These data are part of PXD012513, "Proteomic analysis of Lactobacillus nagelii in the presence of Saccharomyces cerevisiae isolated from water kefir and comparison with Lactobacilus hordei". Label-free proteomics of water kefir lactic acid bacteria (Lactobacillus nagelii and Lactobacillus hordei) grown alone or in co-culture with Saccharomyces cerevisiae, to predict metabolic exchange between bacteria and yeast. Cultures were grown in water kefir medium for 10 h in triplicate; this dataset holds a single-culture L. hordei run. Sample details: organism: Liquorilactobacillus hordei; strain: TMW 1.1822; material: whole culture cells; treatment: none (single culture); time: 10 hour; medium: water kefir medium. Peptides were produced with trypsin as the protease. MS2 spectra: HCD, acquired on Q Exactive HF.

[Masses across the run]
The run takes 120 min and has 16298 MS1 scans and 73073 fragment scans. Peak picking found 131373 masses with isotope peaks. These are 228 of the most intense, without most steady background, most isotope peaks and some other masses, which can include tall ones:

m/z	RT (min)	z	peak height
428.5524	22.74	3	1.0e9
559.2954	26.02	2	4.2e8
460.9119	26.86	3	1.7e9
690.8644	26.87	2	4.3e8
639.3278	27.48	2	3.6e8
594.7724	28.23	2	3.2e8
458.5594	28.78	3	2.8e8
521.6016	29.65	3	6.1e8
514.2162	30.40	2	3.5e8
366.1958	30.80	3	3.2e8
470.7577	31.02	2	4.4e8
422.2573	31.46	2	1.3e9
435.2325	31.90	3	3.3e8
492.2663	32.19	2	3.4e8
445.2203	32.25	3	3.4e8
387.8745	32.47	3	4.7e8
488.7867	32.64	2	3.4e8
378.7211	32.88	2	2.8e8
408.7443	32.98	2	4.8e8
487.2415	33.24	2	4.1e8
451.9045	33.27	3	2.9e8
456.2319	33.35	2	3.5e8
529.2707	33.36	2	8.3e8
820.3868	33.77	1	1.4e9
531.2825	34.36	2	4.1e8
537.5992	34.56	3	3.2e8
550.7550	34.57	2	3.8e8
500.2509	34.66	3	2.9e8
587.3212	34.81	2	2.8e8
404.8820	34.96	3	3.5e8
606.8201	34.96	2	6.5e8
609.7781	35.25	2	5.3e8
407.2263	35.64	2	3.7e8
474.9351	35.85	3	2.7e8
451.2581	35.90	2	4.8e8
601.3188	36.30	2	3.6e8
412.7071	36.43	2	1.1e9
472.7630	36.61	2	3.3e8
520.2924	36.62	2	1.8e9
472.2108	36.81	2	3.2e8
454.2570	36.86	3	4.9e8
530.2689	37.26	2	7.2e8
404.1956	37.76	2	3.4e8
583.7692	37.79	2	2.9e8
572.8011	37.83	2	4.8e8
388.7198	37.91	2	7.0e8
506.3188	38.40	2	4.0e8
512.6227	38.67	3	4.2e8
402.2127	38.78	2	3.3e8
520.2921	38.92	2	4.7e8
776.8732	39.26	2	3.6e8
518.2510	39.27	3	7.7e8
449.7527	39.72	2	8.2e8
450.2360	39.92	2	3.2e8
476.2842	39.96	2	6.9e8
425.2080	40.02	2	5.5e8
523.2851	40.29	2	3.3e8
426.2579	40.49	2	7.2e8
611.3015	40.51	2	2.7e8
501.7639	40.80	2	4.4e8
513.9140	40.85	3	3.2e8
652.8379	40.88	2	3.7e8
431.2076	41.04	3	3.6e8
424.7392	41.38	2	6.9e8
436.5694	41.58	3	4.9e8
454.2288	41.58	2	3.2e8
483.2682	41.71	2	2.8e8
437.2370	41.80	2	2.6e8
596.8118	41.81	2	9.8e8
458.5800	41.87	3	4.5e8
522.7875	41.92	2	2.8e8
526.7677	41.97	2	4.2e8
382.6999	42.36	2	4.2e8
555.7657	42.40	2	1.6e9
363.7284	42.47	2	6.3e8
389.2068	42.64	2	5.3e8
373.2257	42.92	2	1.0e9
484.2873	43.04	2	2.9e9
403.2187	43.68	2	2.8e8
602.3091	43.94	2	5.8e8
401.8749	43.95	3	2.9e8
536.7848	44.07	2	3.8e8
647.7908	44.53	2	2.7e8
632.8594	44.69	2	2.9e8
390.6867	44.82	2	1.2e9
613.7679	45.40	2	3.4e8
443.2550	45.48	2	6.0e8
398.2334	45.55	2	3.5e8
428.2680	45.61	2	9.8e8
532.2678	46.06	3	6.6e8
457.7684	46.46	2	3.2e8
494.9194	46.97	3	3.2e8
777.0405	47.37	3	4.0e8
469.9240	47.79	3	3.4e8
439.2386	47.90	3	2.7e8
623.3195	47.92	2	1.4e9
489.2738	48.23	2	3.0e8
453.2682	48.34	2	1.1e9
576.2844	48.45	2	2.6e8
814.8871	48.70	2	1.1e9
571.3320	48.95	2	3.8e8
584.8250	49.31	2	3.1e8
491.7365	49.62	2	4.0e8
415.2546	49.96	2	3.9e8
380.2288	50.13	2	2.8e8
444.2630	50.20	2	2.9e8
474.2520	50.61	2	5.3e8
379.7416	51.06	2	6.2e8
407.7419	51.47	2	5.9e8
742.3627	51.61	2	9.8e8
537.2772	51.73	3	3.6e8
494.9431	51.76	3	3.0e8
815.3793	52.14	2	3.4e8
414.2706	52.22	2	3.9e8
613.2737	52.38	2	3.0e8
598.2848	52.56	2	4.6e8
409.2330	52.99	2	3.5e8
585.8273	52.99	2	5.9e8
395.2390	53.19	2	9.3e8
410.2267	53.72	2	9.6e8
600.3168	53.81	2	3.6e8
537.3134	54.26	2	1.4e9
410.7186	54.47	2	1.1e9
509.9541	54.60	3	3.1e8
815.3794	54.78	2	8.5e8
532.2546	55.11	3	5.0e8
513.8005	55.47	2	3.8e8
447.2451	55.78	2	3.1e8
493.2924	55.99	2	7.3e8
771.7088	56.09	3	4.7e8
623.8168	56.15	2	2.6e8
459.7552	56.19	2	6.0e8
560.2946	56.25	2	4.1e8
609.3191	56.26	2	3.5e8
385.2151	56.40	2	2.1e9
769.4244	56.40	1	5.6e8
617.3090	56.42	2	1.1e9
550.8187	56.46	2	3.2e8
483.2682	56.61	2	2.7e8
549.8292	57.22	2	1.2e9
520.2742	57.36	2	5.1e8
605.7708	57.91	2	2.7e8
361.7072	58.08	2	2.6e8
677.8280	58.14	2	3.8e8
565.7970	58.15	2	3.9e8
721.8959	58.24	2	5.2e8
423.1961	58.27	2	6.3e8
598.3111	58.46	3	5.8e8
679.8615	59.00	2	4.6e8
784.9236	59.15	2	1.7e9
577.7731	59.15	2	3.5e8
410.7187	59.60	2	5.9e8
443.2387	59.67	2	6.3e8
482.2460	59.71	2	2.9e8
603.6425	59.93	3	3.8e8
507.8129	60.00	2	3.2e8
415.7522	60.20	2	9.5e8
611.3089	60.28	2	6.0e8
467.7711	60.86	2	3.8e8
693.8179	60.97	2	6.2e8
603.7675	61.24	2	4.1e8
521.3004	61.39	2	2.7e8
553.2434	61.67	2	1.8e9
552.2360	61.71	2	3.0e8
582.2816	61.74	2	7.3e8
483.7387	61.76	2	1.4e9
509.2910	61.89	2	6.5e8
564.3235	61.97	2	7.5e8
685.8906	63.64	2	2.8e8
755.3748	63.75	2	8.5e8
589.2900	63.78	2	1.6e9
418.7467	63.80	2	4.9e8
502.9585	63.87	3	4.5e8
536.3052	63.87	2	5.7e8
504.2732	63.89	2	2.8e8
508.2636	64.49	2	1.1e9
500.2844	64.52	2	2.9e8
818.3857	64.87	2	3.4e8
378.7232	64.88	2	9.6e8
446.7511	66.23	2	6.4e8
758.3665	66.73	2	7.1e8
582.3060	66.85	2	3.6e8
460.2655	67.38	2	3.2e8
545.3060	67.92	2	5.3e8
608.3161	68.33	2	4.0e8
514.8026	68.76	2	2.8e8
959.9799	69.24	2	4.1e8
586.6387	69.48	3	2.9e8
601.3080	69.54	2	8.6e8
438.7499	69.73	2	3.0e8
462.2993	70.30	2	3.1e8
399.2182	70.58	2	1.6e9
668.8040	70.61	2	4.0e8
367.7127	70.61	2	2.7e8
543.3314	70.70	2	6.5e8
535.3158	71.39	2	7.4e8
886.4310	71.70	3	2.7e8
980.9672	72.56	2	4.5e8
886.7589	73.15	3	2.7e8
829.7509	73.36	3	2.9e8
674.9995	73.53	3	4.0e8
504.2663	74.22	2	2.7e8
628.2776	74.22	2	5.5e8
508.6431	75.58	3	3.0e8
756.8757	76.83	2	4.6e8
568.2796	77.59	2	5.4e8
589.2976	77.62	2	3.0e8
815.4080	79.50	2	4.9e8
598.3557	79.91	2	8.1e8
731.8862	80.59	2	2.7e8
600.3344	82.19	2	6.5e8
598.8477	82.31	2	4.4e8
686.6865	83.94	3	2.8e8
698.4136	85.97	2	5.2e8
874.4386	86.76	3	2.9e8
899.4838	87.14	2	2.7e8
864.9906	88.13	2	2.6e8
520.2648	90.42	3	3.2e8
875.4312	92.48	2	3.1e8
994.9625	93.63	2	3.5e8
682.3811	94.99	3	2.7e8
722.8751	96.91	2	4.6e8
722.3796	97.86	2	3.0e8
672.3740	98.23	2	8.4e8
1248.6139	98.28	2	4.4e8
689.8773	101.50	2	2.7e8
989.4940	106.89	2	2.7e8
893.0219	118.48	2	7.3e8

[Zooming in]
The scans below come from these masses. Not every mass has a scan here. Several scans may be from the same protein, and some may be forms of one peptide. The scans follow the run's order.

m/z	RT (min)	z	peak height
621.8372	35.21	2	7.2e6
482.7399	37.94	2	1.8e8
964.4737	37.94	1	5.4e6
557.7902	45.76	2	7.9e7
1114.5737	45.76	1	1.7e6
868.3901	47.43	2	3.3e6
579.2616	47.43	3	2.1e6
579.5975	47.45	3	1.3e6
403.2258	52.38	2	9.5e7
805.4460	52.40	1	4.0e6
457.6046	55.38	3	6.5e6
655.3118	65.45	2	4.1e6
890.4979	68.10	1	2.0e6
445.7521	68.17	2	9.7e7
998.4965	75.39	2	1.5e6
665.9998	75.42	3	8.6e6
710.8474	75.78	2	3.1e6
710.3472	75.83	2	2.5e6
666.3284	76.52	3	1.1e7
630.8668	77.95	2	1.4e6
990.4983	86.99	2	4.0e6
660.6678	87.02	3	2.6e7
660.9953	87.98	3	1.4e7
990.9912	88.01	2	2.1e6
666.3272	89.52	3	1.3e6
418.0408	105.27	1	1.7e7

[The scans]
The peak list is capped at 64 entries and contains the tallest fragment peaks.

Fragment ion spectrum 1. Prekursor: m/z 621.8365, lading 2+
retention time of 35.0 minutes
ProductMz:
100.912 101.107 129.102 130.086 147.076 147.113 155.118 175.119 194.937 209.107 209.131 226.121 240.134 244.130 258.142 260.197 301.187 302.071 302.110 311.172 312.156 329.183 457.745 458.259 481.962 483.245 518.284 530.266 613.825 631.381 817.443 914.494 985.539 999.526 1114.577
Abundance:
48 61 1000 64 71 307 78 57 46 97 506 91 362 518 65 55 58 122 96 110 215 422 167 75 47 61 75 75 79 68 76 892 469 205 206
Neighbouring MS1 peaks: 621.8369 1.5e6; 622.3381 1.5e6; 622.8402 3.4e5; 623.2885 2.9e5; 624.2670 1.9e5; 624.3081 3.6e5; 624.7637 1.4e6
Putative peptide: KEAPGELGNSIK
Estimated confidence: near certain
Protein: Glutathione peroxidase (BSQ49_01250, A0A3S6QLZ5, Liquorilactobacillus hordei)
Assigned peaks:
101.107: a1
129.102: y1-18
130.086: y1-17
147.113: y1
226.121: internal APG
240.134: b2-18
258.142: b2
260.197: y2
301.187: a3
311.172: b3-18
312.156: b3-17
329.183: b3
457.745: y9^2+
483.245: b10-18^2+
518.284: y5
631.381: y6
817.443: y8
914.494: y9
985.539: y10
1114.577: y11

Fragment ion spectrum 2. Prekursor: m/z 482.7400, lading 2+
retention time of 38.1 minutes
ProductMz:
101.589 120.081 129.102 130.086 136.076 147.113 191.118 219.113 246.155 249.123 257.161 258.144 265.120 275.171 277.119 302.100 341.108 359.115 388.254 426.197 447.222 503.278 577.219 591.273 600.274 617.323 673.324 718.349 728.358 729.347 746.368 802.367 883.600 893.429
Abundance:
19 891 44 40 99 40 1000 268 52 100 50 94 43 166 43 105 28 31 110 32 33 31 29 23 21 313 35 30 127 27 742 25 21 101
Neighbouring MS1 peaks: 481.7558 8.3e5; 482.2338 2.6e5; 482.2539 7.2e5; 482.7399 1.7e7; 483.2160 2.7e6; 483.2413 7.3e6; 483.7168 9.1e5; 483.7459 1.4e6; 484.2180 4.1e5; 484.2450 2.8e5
Putative peptide: AFENDIQK
Estimated confidence: near certain
Protein: Glutathione peroxidase (BSQ49_01250, A0A3S6QLZ5, Liquorilactobacillus hordei)
Assigned peaks:
120.081: imm(F)
129.102: y1-18
130.086: y1-17
147.113: y1
191.118: a2
219.113: b2
249.123: internal FE-28
257.161: y2-18
258.144: y2-17
275.171: y2
277.119: internal FE
341.108: internal END-18
359.115: internal END
388.254: y3
447.222: y7^2+
503.278: y4
577.219: b5
617.323: y5
728.358: y6-18
729.347: y6-17
746.368: y6
893.429: y7

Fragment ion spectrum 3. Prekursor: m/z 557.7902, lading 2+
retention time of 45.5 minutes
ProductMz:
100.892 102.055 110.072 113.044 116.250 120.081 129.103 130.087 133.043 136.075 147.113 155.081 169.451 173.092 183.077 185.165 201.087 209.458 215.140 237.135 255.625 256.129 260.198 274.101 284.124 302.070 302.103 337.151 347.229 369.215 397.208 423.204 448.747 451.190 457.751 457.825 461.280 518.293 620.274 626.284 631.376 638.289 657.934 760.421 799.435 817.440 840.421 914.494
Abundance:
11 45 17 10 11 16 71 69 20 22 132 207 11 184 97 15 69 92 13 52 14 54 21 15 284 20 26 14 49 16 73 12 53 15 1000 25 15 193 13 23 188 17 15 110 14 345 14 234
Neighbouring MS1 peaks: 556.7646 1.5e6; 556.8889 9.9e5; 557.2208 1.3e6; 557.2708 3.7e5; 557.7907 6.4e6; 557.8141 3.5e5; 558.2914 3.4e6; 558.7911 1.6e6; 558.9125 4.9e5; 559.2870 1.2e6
Against scan 1, this peptide measures about 128.09 Da lighter. The peaks in common include that scan's y1, y2, y5, y6, y8, y9 and y9^2+. Moved by the same mass: scan 1's b3 to 201.087 (b2 here).
Putative peptide: EAPGELGNSIK
Estimated confidence: near certain
Protein: Glutathione peroxidase (BSQ49_01250, A0A3S6QLZ5, Liquorilactobacillus hordei)
Assigned peaks:
102.055: a1
129.103: y1-18
130.087: y1-17
147.113: y1
155.081: internal PG
173.092: a2
183.077: b2-18
201.087: b2
260.198: y2
284.124: internal PGE
337.151: b4-18
347.229: y3
397.208: internal PGEL
448.747: y9-18^2+
457.751: y9^2+
518.293: y5
631.376: y6
760.421: y7
799.435: y8-18
817.440: y8
914.494: y9

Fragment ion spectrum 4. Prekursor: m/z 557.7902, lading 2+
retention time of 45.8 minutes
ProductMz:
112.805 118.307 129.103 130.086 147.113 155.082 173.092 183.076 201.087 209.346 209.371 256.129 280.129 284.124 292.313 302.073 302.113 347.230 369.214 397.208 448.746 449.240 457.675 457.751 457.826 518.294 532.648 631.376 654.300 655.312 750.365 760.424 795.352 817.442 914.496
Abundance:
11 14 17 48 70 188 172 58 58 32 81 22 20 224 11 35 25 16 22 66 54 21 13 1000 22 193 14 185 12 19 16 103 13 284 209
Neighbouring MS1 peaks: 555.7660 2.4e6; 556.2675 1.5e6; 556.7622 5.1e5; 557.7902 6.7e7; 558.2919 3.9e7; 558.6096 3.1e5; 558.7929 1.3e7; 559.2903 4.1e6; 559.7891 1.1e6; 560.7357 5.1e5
Same precursor as scan 3 and at about the same time. Shared peaks include that scan's y1, y3, y5, y6, y7, y8, y9 and y9^2+.
Putative peptide: EAPGELGNSIK
Estimated confidence: near certain
Protein: Glutathione peroxidase (BSQ49_01250, A0A3S6QLZ5, Liquorilactobacillus hordei)
Assigned peaks:
129.103: y1-18
130.086: y1-17
147.113: y1
155.082: internal PG
173.092: a2
183.076: b2-18
201.087: b2
280.129: b3-18
284.124: internal PGE
347.230: y3
397.208: internal PGEL
448.746: y9-18^2+
449.240: y9-17^2+
457.751: y9^2+
518.294: y5
631.376: y6
760.424: y7
817.442: y8
914.496: y9

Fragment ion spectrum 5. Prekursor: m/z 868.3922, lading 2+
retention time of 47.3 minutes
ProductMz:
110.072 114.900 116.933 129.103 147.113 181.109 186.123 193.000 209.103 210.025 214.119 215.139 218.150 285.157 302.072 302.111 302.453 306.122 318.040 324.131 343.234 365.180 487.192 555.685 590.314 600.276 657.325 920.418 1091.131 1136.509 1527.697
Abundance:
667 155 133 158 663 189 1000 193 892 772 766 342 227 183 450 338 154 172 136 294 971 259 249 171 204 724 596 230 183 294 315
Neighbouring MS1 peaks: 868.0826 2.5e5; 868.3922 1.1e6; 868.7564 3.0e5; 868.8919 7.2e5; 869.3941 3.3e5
Putative peptide: HADYITDTNDSDGLAK
Estimated confidence: near certain
Protein: Hydrolase (BSQ49_05860, A0A3S6QP41, Liquorilactobacillus hordei)
Assigned peaks:
110.072: imm(H)
129.103: y1-18
147.113: y1
181.109: a2
209.103: b2
215.139: internal IT
218.150: y2
306.122: b3-18
324.131: b3
487.192: b4
590.314: y6
600.276: b5
920.418: y9
1136.509: y11
1527.697: y14

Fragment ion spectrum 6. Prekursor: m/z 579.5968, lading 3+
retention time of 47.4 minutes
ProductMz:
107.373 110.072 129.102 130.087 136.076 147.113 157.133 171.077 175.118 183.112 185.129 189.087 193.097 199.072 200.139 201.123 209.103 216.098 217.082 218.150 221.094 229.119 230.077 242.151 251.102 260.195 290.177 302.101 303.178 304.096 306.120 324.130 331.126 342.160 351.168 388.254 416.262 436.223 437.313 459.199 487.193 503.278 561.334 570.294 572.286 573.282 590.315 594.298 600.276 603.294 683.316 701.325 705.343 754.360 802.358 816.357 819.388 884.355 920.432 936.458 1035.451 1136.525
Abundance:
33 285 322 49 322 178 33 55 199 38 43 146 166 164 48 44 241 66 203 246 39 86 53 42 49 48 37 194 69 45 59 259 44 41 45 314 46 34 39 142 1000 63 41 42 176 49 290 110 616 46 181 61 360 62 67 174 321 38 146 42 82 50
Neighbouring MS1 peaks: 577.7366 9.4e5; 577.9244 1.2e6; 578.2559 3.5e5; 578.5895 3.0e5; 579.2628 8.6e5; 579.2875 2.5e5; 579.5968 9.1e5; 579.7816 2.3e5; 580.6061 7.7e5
Putative peptide: HADYITDTNDSDGLAK picked at isotope +1
Estimated confidence: near certain
Protein: Hydrolase (BSQ49_05860, A0A3S6QP41, Liquorilactobacillus hordei)
Assigned peaks:
110.072: imm(H)
129.102: y1-18
130.087: y1-17
136.076: imm(Y)
147.113: y1
157.133: internal LA-28
185.129: internal LA
189.087: internal TD-28
199.072: internal TD-18
200.139: y2-18
201.123: y2-17
209.103: b2
216.098: internal TN
217.082: internal TD
218.150: y2
230.077: internal ND
242.151: internal GLA
306.120: b3-18
324.130: b3
331.126: internal DTN
342.160: b6-18^2+
351.168: b6^2+
388.254: y4
459.199: b8^2+
487.193: b4
503.278: y5
572.286: a5
573.282: y6-17
590.315: y6
600.276: b5
683.316: b6-18
701.325: b6
705.343: y7
802.358: y8-17
816.357: b7
819.388: y8
920.432: y9
1035.451: y10

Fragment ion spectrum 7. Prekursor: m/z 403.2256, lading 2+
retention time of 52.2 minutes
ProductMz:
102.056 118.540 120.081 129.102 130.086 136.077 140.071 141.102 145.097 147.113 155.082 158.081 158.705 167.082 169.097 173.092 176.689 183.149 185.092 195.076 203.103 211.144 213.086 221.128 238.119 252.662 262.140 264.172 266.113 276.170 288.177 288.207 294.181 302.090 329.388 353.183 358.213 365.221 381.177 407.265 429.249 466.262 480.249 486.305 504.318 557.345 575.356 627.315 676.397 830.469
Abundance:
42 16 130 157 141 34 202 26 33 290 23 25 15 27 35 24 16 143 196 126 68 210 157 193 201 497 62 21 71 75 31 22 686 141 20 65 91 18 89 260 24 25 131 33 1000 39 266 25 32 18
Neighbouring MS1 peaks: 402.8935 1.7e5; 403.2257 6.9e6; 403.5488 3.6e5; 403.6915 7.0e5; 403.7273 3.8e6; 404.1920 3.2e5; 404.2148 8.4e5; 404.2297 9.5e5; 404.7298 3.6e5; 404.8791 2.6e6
Putative peptide: ETAPLFK
Estimated confidence: near certain
Protein: Glutathione peroxidase (BSQ49_01250, A0A3S6QLZ5, Liquorilactobacillus hordei)
Assigned peaks:
102.056: a1
120.081: imm(F)
129.102: y1-18
130.086: y1-17
141.102: internal AP-28
145.097: internal TA-28
147.113: y1
155.082: internal TA-18
169.097: internal AP
173.092: internal TA
183.149: internal PL-28
203.103: a2
211.144: internal PL
213.086: b2-18
252.662: y4^2+
276.170: y2-18
294.181: y2
358.213: internal PLF
381.177: b4-18
407.265: y3
429.249: internal APLF
486.305: y4-18
504.318: y4
575.356: y5
676.397: y6

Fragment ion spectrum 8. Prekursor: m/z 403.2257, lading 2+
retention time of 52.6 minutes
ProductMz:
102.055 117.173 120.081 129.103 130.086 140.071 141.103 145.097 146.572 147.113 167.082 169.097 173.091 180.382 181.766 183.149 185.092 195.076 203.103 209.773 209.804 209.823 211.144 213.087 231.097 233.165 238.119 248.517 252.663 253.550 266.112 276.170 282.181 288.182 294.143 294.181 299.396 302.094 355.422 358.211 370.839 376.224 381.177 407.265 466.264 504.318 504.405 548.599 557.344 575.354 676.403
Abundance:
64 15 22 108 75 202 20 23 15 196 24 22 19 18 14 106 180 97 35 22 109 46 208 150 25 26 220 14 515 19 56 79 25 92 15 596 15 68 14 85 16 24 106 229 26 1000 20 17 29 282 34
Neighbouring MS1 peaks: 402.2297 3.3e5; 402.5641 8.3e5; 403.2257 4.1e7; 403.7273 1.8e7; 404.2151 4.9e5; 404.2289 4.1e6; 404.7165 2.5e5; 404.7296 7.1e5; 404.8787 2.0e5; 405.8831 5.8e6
Same precursor as scan 7 and at about the same time. The peaks in common include scan 7's y1, y2, y3, y4, y4^2+, y5 and y6.
Putative peptide: ETAPLFK
Estimated confidence: near certain
Protein: Glutathione peroxidase (BSQ49_01250, A0A3S6QLZ5, Liquorilactobacillus hordei)
Assigned peaks:
102.055: a1
120.081: imm(F)
129.103: y1-18
130.086: y1-17
141.103: internal AP-28
145.097: internal TA-28
147.113: y1
169.097: internal AP
173.091: internal TA
183.149: internal PL-28
203.103: a2
211.144: internal PL
213.087: b2-18
231.097: b2
252.663: y4^2+
276.170: y2-18
282.181: internal APL
288.182: y5^2+
294.181: y2
358.211: internal PLF
381.177: b4-18
407.265: y3
504.318: y4
575.354: y5
676.403: y6

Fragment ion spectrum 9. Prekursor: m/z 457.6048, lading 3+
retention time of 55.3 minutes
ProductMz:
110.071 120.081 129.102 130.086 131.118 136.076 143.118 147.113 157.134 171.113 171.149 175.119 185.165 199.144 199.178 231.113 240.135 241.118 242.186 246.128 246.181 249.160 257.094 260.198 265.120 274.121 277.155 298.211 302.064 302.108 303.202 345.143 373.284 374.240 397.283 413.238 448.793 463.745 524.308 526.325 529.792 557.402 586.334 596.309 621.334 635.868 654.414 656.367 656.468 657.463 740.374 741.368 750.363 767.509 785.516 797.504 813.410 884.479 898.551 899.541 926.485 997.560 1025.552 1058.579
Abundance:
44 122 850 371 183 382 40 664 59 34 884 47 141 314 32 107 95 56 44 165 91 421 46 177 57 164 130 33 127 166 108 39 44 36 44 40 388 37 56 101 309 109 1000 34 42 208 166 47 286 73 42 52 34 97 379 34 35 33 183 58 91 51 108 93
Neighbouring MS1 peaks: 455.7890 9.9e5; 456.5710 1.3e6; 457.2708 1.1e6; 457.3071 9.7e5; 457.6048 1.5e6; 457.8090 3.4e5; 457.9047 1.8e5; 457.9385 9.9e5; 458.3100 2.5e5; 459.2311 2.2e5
Putative peptide: VVLC[Carbamidomethyl]TGRPLAGVK picked at isotope +1
Estimated confidence: near certain
Protein: Hydrolase (BSQ49_05860, A0A3S6QP41, Liquorilactobacillus hordei)
Assigned peaks:
129.102: y1-18
130.086: y1-17
147.113: y1
171.149: a2
199.144: b2
246.128: internal LC[Carbamidomethyl]-28
246.181: y2
274.121: internal LC[Carbamidomethyl]
303.202: y3
374.240: y4
529.792: y10^2+
586.334: y11^2+
635.868: y12^2+
797.504: y8
898.551: y9
1058.579: y10

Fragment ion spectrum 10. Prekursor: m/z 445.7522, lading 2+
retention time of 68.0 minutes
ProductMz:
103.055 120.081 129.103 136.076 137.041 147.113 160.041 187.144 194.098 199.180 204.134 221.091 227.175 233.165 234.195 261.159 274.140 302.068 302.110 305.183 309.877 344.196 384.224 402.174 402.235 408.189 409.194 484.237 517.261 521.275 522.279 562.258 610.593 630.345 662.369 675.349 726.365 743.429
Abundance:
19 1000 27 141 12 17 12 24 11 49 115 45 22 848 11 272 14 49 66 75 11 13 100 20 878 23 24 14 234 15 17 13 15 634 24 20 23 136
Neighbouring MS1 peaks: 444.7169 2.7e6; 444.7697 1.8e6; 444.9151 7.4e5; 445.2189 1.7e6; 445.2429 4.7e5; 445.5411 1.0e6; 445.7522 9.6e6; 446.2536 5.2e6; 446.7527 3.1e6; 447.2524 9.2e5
Putative peptide: FLIDPTGK
Estimated confidence: near certain
Protein: Glutathione peroxidase (BSQ49_01250, A0A3S6QLZ5, Liquorilactobacillus hordei)
Assigned peaks:
120.081: imm(F)
129.103: y1-18
147.113: y1
199.180: internal LI-28
204.134: y2
227.175: internal LI
233.165: a2
261.159: b2
305.183: y3
384.224: y4-18
402.235: y4
517.261: y5
630.345: y6
743.429: y7

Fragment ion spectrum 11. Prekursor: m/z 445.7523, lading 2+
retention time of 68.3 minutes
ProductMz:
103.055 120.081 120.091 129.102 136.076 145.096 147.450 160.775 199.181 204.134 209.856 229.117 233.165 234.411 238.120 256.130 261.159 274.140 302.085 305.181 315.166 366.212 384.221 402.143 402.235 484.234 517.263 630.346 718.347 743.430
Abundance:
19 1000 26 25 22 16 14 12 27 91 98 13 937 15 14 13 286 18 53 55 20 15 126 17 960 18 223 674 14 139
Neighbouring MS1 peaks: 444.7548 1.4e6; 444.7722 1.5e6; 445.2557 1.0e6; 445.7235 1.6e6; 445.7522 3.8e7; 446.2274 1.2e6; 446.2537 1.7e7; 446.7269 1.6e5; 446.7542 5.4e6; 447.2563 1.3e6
Same precursor as scan 10 and at about the same time. Shared peaks include that scan's b2, y2, y3, y4, y5, y6 and y7.
Putative peptide: FLIDPTGK
Estimated confidence: near certain
Protein: Glutathione peroxidase (BSQ49_01250, A0A3S6QLZ5, Liquorilactobacillus hordei)
Assigned peaks:
120.081: imm(F)
129.102: y1-18
204.134: y2
229.117: internal ID
233.165: a2
238.120: internal PTG-18
256.130: internal PTG
261.159: b2
305.181: y3
384.221: y4-18
402.235: y4
517.263: y5
630.346: y6
743.430: y7

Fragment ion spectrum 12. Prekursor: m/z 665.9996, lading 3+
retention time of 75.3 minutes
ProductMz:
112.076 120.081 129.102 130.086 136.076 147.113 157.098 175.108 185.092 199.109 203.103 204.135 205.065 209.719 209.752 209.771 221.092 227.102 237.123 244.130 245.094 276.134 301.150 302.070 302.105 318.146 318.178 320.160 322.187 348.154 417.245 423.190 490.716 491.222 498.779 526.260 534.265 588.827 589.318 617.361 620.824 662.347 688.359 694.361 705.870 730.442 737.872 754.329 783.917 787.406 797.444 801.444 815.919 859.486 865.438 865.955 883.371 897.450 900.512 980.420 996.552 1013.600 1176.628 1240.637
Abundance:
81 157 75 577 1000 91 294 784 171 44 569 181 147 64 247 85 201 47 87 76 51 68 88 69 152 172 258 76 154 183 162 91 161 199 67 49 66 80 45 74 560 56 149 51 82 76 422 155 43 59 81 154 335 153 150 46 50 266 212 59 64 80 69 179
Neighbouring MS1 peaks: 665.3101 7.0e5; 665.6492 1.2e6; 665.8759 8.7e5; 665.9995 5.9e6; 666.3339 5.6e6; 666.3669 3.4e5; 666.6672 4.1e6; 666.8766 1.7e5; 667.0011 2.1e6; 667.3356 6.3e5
Putative peptide: TTYGVSFPM[Oxidation]HELTVVNGK
Estimated confidence: near certain
Protein: Glutathione peroxidase (BSQ49_01250, A0A3S6QLZ5, Liquorilactobacillus hordei)
Assigned peaks:
120.081: imm(F)
129.102: y1-18
130.086: y1-17
136.076: imm(Y)
147.113: y1
157.098: internal GV
175.108: a2
185.092: b2-18
203.103: b2
204.135: y2
221.092: internal YG
244.130: internal GVS
245.094: internal PM[Oxidation]
301.150: y3-17
318.178: y3
320.160: internal YGV
348.154: b3-18
417.245: y4
423.190: b4
498.779: y9^2+
588.827: y11-64^2+
617.361: y6
620.824: y11^2+
694.361: y12^2+
705.870: y13-64^2+
730.442: y7
737.872: y13^2+
783.917: y15-64^2+
787.406: y14^2+
815.919: y15^2+
859.486: y8
897.450: y16^2+
996.552: y9
1240.637: y11

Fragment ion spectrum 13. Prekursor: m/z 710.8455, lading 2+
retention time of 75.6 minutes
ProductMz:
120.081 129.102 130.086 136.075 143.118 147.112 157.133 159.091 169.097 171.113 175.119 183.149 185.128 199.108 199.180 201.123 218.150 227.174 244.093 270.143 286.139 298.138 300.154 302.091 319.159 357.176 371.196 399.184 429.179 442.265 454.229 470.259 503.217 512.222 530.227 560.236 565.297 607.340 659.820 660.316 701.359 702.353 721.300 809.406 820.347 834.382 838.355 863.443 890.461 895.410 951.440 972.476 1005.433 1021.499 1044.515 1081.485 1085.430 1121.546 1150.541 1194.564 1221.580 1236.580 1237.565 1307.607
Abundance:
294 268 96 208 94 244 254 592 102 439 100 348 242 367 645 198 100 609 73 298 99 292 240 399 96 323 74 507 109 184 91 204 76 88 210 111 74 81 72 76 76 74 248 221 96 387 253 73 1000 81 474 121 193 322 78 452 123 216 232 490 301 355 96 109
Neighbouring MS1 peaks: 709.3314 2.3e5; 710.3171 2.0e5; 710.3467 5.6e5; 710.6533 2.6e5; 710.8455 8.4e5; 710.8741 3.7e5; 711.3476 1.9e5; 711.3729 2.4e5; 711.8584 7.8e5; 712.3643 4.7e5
Putative peptide: TPAEMPADFEIAK picked at isotope +1
Estimated confidence: near certain
Protein: Hydrolase (BSQ49_05860, A0A3S6QP41, Liquorilactobacillus hordei)
Assigned peaks:
120.081: imm(F)
129.102: y1-18
130.086: y1-17
147.112: y1
171.113: a2
199.108: b2
201.123: y2-17
218.150: y2
270.143: b3
298.138: internal PAE
399.184: b4
429.179: internal PAEM
442.265: y4-18
530.227: b5
560.236: internal PADFE
607.340: y5
659.820: y12^2+
660.316: y12^2+ M+1
890.461: y8
1021.499: y9
1150.541: y10
1221.580: y11

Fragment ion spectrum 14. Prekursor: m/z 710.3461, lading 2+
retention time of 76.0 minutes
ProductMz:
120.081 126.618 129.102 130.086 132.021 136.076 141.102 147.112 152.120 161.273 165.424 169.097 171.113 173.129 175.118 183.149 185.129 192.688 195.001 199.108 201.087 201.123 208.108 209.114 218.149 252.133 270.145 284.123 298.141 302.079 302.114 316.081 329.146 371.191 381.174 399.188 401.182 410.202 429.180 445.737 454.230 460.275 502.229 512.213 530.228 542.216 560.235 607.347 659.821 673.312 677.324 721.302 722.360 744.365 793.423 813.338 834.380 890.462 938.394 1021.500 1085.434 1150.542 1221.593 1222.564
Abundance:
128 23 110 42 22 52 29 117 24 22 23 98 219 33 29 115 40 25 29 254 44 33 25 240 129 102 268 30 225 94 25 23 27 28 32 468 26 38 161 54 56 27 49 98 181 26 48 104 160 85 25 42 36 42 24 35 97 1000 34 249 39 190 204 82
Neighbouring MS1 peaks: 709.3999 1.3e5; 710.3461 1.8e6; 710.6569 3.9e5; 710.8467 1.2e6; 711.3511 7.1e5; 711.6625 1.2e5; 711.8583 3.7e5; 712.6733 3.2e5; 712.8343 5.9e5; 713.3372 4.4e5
Putative peptide: TPAEMPADFEIAK
Estimated confidence: near certain
Protein: Hydrolase (BSQ49_05860, A0A3S6QP41, Liquorilactobacillus hordei)
Assigned peaks:
120.081: imm(F)
129.102: y1-18
130.086: y1-17
141.102: internal PA-28
147.112: y1
169.097: internal PA
171.113: a2
185.129: internal IA
199.108: b2
201.087: internal AE
201.123: y2-17
218.149: y2
252.133: b3-18
270.145: b3
284.123: internal PAD
298.141: internal PAE
371.191: a4
381.174: b4-18
399.188: b4
429.180: internal PAEM
445.737: y8^2+
460.275: y4
512.213: b5-18
530.228: b5
560.235: internal PADFE
607.347: y5
659.821: y12^2+
722.360: y6
793.423: y7
813.338: b8
890.462: y8
1021.500: y9
1150.542: y10
1221.593: y11

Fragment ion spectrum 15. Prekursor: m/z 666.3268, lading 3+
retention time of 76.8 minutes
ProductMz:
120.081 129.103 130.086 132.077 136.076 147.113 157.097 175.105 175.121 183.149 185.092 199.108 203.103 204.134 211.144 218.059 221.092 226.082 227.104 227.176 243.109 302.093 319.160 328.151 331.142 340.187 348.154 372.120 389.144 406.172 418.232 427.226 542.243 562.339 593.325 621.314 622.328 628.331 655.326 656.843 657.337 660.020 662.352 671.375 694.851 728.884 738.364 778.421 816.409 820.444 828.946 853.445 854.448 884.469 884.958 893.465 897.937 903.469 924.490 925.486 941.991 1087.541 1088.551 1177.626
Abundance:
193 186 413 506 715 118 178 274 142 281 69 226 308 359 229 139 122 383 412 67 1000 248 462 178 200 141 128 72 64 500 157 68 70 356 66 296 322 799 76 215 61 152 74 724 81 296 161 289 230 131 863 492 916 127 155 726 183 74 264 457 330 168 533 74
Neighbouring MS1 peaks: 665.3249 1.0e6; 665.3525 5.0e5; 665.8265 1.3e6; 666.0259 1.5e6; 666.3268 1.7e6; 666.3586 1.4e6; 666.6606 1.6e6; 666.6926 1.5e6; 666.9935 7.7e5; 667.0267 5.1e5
Against scan 12, the neutral mass is about 0.98 Da heavier. Recurring here: scan 12's b2, y1 and y2. Moved by the same mass, divided by the ion's charge: that scan's y3 to 319.160, y4 to 418.232, y11^2+ to 621.314, y12^2+ to 694.851, y13^2+ to 738.364.
Putative peptide: TTYGVSFPM[Oxidation]HELTVVN[Deamidated]GK
Estimated confidence: near certain
Protein: Glutathione peroxidase (BSQ49_01250, A0A3S6QLZ5, Liquorilactobacillus hordei)
Assigned peaks:
120.081: imm(F)
129.103: y1-18
130.086: y1-17
136.076: imm(Y)
147.113: y1
175.105: a2
185.092: b2-18
203.103: b2
204.134: y2
319.160: y3
348.154: b3-18
418.232: y4
621.314: y11^2+
694.851: y12^2+
738.364: y13^2+
816.409: y15^2+
897.937: y16^2+
1177.626: y11-64

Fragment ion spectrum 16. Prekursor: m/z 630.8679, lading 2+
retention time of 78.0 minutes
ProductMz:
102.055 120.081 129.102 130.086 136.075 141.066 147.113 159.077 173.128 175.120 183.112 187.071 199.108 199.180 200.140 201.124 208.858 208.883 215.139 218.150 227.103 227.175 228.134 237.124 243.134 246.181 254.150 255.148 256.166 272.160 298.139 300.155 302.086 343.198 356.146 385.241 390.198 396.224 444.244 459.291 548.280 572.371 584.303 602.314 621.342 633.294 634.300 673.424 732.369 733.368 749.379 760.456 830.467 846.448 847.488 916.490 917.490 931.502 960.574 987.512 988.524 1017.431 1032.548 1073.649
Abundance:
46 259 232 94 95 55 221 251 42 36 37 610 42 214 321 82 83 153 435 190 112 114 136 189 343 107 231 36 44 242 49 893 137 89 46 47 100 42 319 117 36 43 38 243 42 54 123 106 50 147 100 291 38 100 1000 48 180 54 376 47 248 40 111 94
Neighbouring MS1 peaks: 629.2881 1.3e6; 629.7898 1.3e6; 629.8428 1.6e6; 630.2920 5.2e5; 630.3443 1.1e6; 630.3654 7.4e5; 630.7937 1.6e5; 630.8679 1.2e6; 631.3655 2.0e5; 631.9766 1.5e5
Putative peptide: GELLSSTINVVK picked at isotope +1
Estimated confidence: near certain
Protein: Hydrolase (BSQ49_05860, A0A3S6QP41, Liquorilactobacillus hordei)
Assigned peaks:
102.055: imm(E)
129.102: y1-18
130.086: y1-17
147.113: y1
159.077: a2
173.128: internal LS-28
183.112: internal LS-18
187.071: b2
199.180: internal LL-28
200.140: internal IN-28
201.124: internal LS
215.139: internal TI
227.175: internal LL
228.134: internal IN
243.134: internal EL
246.181: y2
272.160: a3
300.155: b3
459.291: y4
572.371: y5
673.424: y6
760.456: y7
830.467: y8-17
847.488: y8
960.574: y9
1073.649: y10

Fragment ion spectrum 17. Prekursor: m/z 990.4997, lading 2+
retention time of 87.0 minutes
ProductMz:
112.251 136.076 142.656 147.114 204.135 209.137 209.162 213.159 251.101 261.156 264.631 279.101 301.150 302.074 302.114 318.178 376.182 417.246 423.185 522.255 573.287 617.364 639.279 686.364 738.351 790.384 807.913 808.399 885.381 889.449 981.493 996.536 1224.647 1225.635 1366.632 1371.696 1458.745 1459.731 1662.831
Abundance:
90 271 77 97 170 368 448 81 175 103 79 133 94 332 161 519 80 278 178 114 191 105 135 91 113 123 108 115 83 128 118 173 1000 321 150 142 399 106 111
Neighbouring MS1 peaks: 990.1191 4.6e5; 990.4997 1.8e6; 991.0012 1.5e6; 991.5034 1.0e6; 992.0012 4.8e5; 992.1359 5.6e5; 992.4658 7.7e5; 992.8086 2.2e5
Relative to scan 12, this peptide measures about 15.99 Da lighter. Shared peaks include scan 12's b4, y1, y2, y3, y4, y6 and y9. Shifted by that mass, divided by the ion's charge: that scan's y11 to 1224.647, y12^2+ to 686.364, y15^2+ to 807.913, y16^2+ to 889.449.
Putative peptide: TTYGVSFPMHELTVVNGK
Estimated confidence: near certain
Protein: Glutathione peroxidase (BSQ49_01250, A0A3S6QLZ5, Liquorilactobacillus hordei)
Assigned peaks:
136.076: imm(Y)
147.114: y1
204.135: y2
301.150: y3-17
318.178: y3
417.246: y4
423.185: b4
522.255: b5
617.364: y6
686.364: y12^2+
738.351: b7-18
807.913: y15^2+
889.449: y16^2+
981.493: precursor-18^2+
996.536: y9
1224.647: y11
1371.696: y12
1458.745: y13
1662.831: b15

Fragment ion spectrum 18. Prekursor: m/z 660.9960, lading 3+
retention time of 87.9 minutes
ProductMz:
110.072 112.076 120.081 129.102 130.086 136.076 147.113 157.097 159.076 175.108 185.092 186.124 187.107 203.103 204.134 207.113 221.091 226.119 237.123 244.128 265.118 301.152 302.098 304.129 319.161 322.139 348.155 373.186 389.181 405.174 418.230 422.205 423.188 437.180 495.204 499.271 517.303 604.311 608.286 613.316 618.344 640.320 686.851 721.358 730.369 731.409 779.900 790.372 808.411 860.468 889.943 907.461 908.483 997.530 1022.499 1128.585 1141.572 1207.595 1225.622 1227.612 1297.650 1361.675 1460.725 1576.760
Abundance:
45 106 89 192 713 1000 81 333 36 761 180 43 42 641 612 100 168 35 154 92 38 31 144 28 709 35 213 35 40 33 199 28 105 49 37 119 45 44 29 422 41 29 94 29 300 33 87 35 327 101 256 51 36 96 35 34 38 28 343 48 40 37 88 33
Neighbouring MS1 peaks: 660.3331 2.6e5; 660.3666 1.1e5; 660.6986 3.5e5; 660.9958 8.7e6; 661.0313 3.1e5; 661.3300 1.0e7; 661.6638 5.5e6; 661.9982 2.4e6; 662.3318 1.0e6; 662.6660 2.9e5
Relative to scan 17, this peptide measures about 0.98 Da heavier. The peaks in common include that scan's b4, y1 and y2. Shifted by that mass: scan 17's y3 to 319.161, y4 to 418.230, y6 to 618.344, y9 to 997.530, y11 to 1225.622.
Putative peptide: TTYGVSFPMHELTVVN[Deamidated]GK
Estimated confidence: near certain
Protein: Glutathione peroxidase (BSQ49_01250, A0A3S6QLZ5, Liquorilactobacillus hordei)
Assigned peaks:
110.072: imm(H)
120.081: imm(F)
129.102: y1-18
130.086: y1-17
136.076: imm(Y)
147.113: y1
157.097: internal GV
175.108: a2
185.092: b2-18
186.124: y2-18
187.107: y2-17
203.103: b2
204.134: y2
221.091: internal YG
226.119: internal GVS-18
237.123: internal TY-28
244.128: internal GVS
265.118: internal TY
301.152: y3-18
304.129: internal TYG-18
319.161: y3
322.139: internal TYG
348.155: b3-18
405.174: b4-18
418.230: y4
423.188: b4
495.204: internal PMHE
499.271: y9^2+
517.303: y5
604.311: y11-18^2+
608.286: internal PMHEL
613.316: y11^2+
618.344: y6
686.851: y12^2+
721.358: y13-18^2+
730.369: y13^2+
779.900: y14^2+
808.411: y15^2+
860.468: y8
889.943: y16^2+
997.530: y9
1225.622: y11

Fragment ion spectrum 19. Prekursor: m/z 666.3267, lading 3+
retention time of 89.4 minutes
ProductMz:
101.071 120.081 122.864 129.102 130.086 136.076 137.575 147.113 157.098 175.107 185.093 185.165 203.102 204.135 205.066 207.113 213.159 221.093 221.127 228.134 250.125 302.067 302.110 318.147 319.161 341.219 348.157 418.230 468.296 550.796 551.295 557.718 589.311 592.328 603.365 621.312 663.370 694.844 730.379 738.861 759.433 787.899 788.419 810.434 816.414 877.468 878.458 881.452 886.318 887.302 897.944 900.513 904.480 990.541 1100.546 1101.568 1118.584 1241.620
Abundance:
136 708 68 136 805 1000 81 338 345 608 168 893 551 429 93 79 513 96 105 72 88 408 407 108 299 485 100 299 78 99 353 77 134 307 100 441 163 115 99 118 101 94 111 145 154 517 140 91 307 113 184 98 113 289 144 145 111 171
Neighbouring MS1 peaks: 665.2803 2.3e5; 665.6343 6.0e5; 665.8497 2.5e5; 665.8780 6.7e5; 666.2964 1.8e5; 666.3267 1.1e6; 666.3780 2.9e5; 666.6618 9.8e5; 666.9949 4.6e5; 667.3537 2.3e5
The same precursor as scan 15, but 13 min later. Shared peaks include that scan's y1, y2, y3, y4, y11^2+, y12^2+, y15^2+ and y16^2+.
Putative peptide: TTYGVSFPM[Oxidation]HELTVVN[Deamidated]GK
Estimated confidence: near certain
Protein: Glutathione peroxidase (BSQ49_01250, A0A3S6QLZ5, Liquorilactobacillus hordei)
Assigned peaks:
120.081: imm(F)
129.102: y1-18
130.086: y1-17
136.076: imm(Y)
147.113: y1
157.098: internal GV
175.107: a2
185.093: b2-18
203.102: b2
204.135: y2
221.093: internal YG
319.161: y3
348.157: b3-18
418.230: y4
589.311: y11-64^2+
621.312: y11^2+
694.844: y12^2+
787.899: y14^2+
816.414: y15^2+
897.944: y16^2+
1241.620: y11

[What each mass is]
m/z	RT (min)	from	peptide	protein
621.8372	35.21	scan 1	KEAPGELGNSIK	Glutathione peroxidase (A0A3S6QLZ5)
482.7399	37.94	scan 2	AFENDIQK	Glutathione peroxidase (A0A3S6QLZ5)
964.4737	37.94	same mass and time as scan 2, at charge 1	AFENDIQK	Glutathione peroxidase (A0A3S6QLZ5)
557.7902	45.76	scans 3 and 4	EAPGELGNSIK	Glutathione peroxidase (A0A3S6QLZ5)
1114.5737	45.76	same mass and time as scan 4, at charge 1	EAPGELGNSIK	Glutathione peroxidase (A0A3S6QLZ5)
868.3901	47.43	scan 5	HADYITDTNDSDGLAK	Hydrolase (A0A3S6QP41)
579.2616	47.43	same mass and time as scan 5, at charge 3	HADYITDTNDSDGLAK	Hydrolase (A0A3S6QP41)
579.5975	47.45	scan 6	HADYITDTNDSDGLAK picked at isotope +1	Hydrolase (A0A3S6QP41)
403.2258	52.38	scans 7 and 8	ETAPLFK	Glutathione peroxidase (A0A3S6QLZ5)
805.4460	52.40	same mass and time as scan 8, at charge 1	ETAPLFK	Glutathione peroxidase (A0A3S6QLZ5)
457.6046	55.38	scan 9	VVLC[Carbamidomethyl]TGRPLAGVK picked at isotope +1	Hydrolase (A0A3S6QP41)
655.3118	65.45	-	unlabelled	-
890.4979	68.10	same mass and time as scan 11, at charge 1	FLIDPTGK	Glutathione peroxidase (A0A3S6QLZ5)
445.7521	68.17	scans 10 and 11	FLIDPTGK	Glutathione peroxidase (A0A3S6QLZ5)
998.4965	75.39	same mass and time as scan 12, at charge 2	TTYGVSFPM[Oxidation]HELTVVNGK	Glutathione peroxidase (A0A3S6QLZ5)
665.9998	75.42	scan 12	TTYGVSFPM[Oxidation]HELTVVNGK	Glutathione peroxidase (A0A3S6QLZ5)
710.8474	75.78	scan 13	TPAEMPADFEIAK picked at isotope +1	Hydrolase (A0A3S6QP41)
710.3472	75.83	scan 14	TPAEMPADFEIAK	Hydrolase (A0A3S6QP41)
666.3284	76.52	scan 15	TTYGVSFPM[Oxidation]HELTVVN[Deamidated]GK	Glutathione peroxidase (A0A3S6QLZ5)
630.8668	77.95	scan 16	GELLSSTINVVK picked at isotope +1	Hydrolase (A0A3S6QP41)
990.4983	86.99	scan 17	TTYGVSFPMHELTVVNGK	Glutathione peroxidase (A0A3S6QLZ5)
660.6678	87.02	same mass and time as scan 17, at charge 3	TTYGVSFPMHELTVVNGK	Glutathione peroxidase (A0A3S6QLZ5)
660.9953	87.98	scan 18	TTYGVSFPMHELTVVN[Deamidated]GK	Glutathione peroxidase (A0A3S6QLZ5)
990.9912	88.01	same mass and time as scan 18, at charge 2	TTYGVSFPMHELTVVN[Deamidated]GK	Glutathione peroxidase (A0A3S6QLZ5)
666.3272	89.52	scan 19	TTYGVSFPM[Oxidation]HELTVVN[Deamidated]GK	Glutathione peroxidase (A0A3S6QLZ5)
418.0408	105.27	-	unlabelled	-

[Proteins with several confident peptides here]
- Scans 1, 2, 3, 4, 7, 8, 10, 11, 12, 15, 17, 18 and 19: 6 peptides of Glutathione peroxidase (BSQ49_01250, A0A3S6QLZ5, Liquorilactobacillus hordei). These scans cover residues 83-107, 111-122, 128-135 and 148-155 of its 161 residues.
- Scans 5, 6, 9, 13, 14 and 16: 4 peptides of Hydrolase (BSQ49_05860, A0A3S6QP41, Liquorilactobacillus hordei). These scans cover residues 19-30, 39-51, 141-153 and 247-262 of its 273 residues.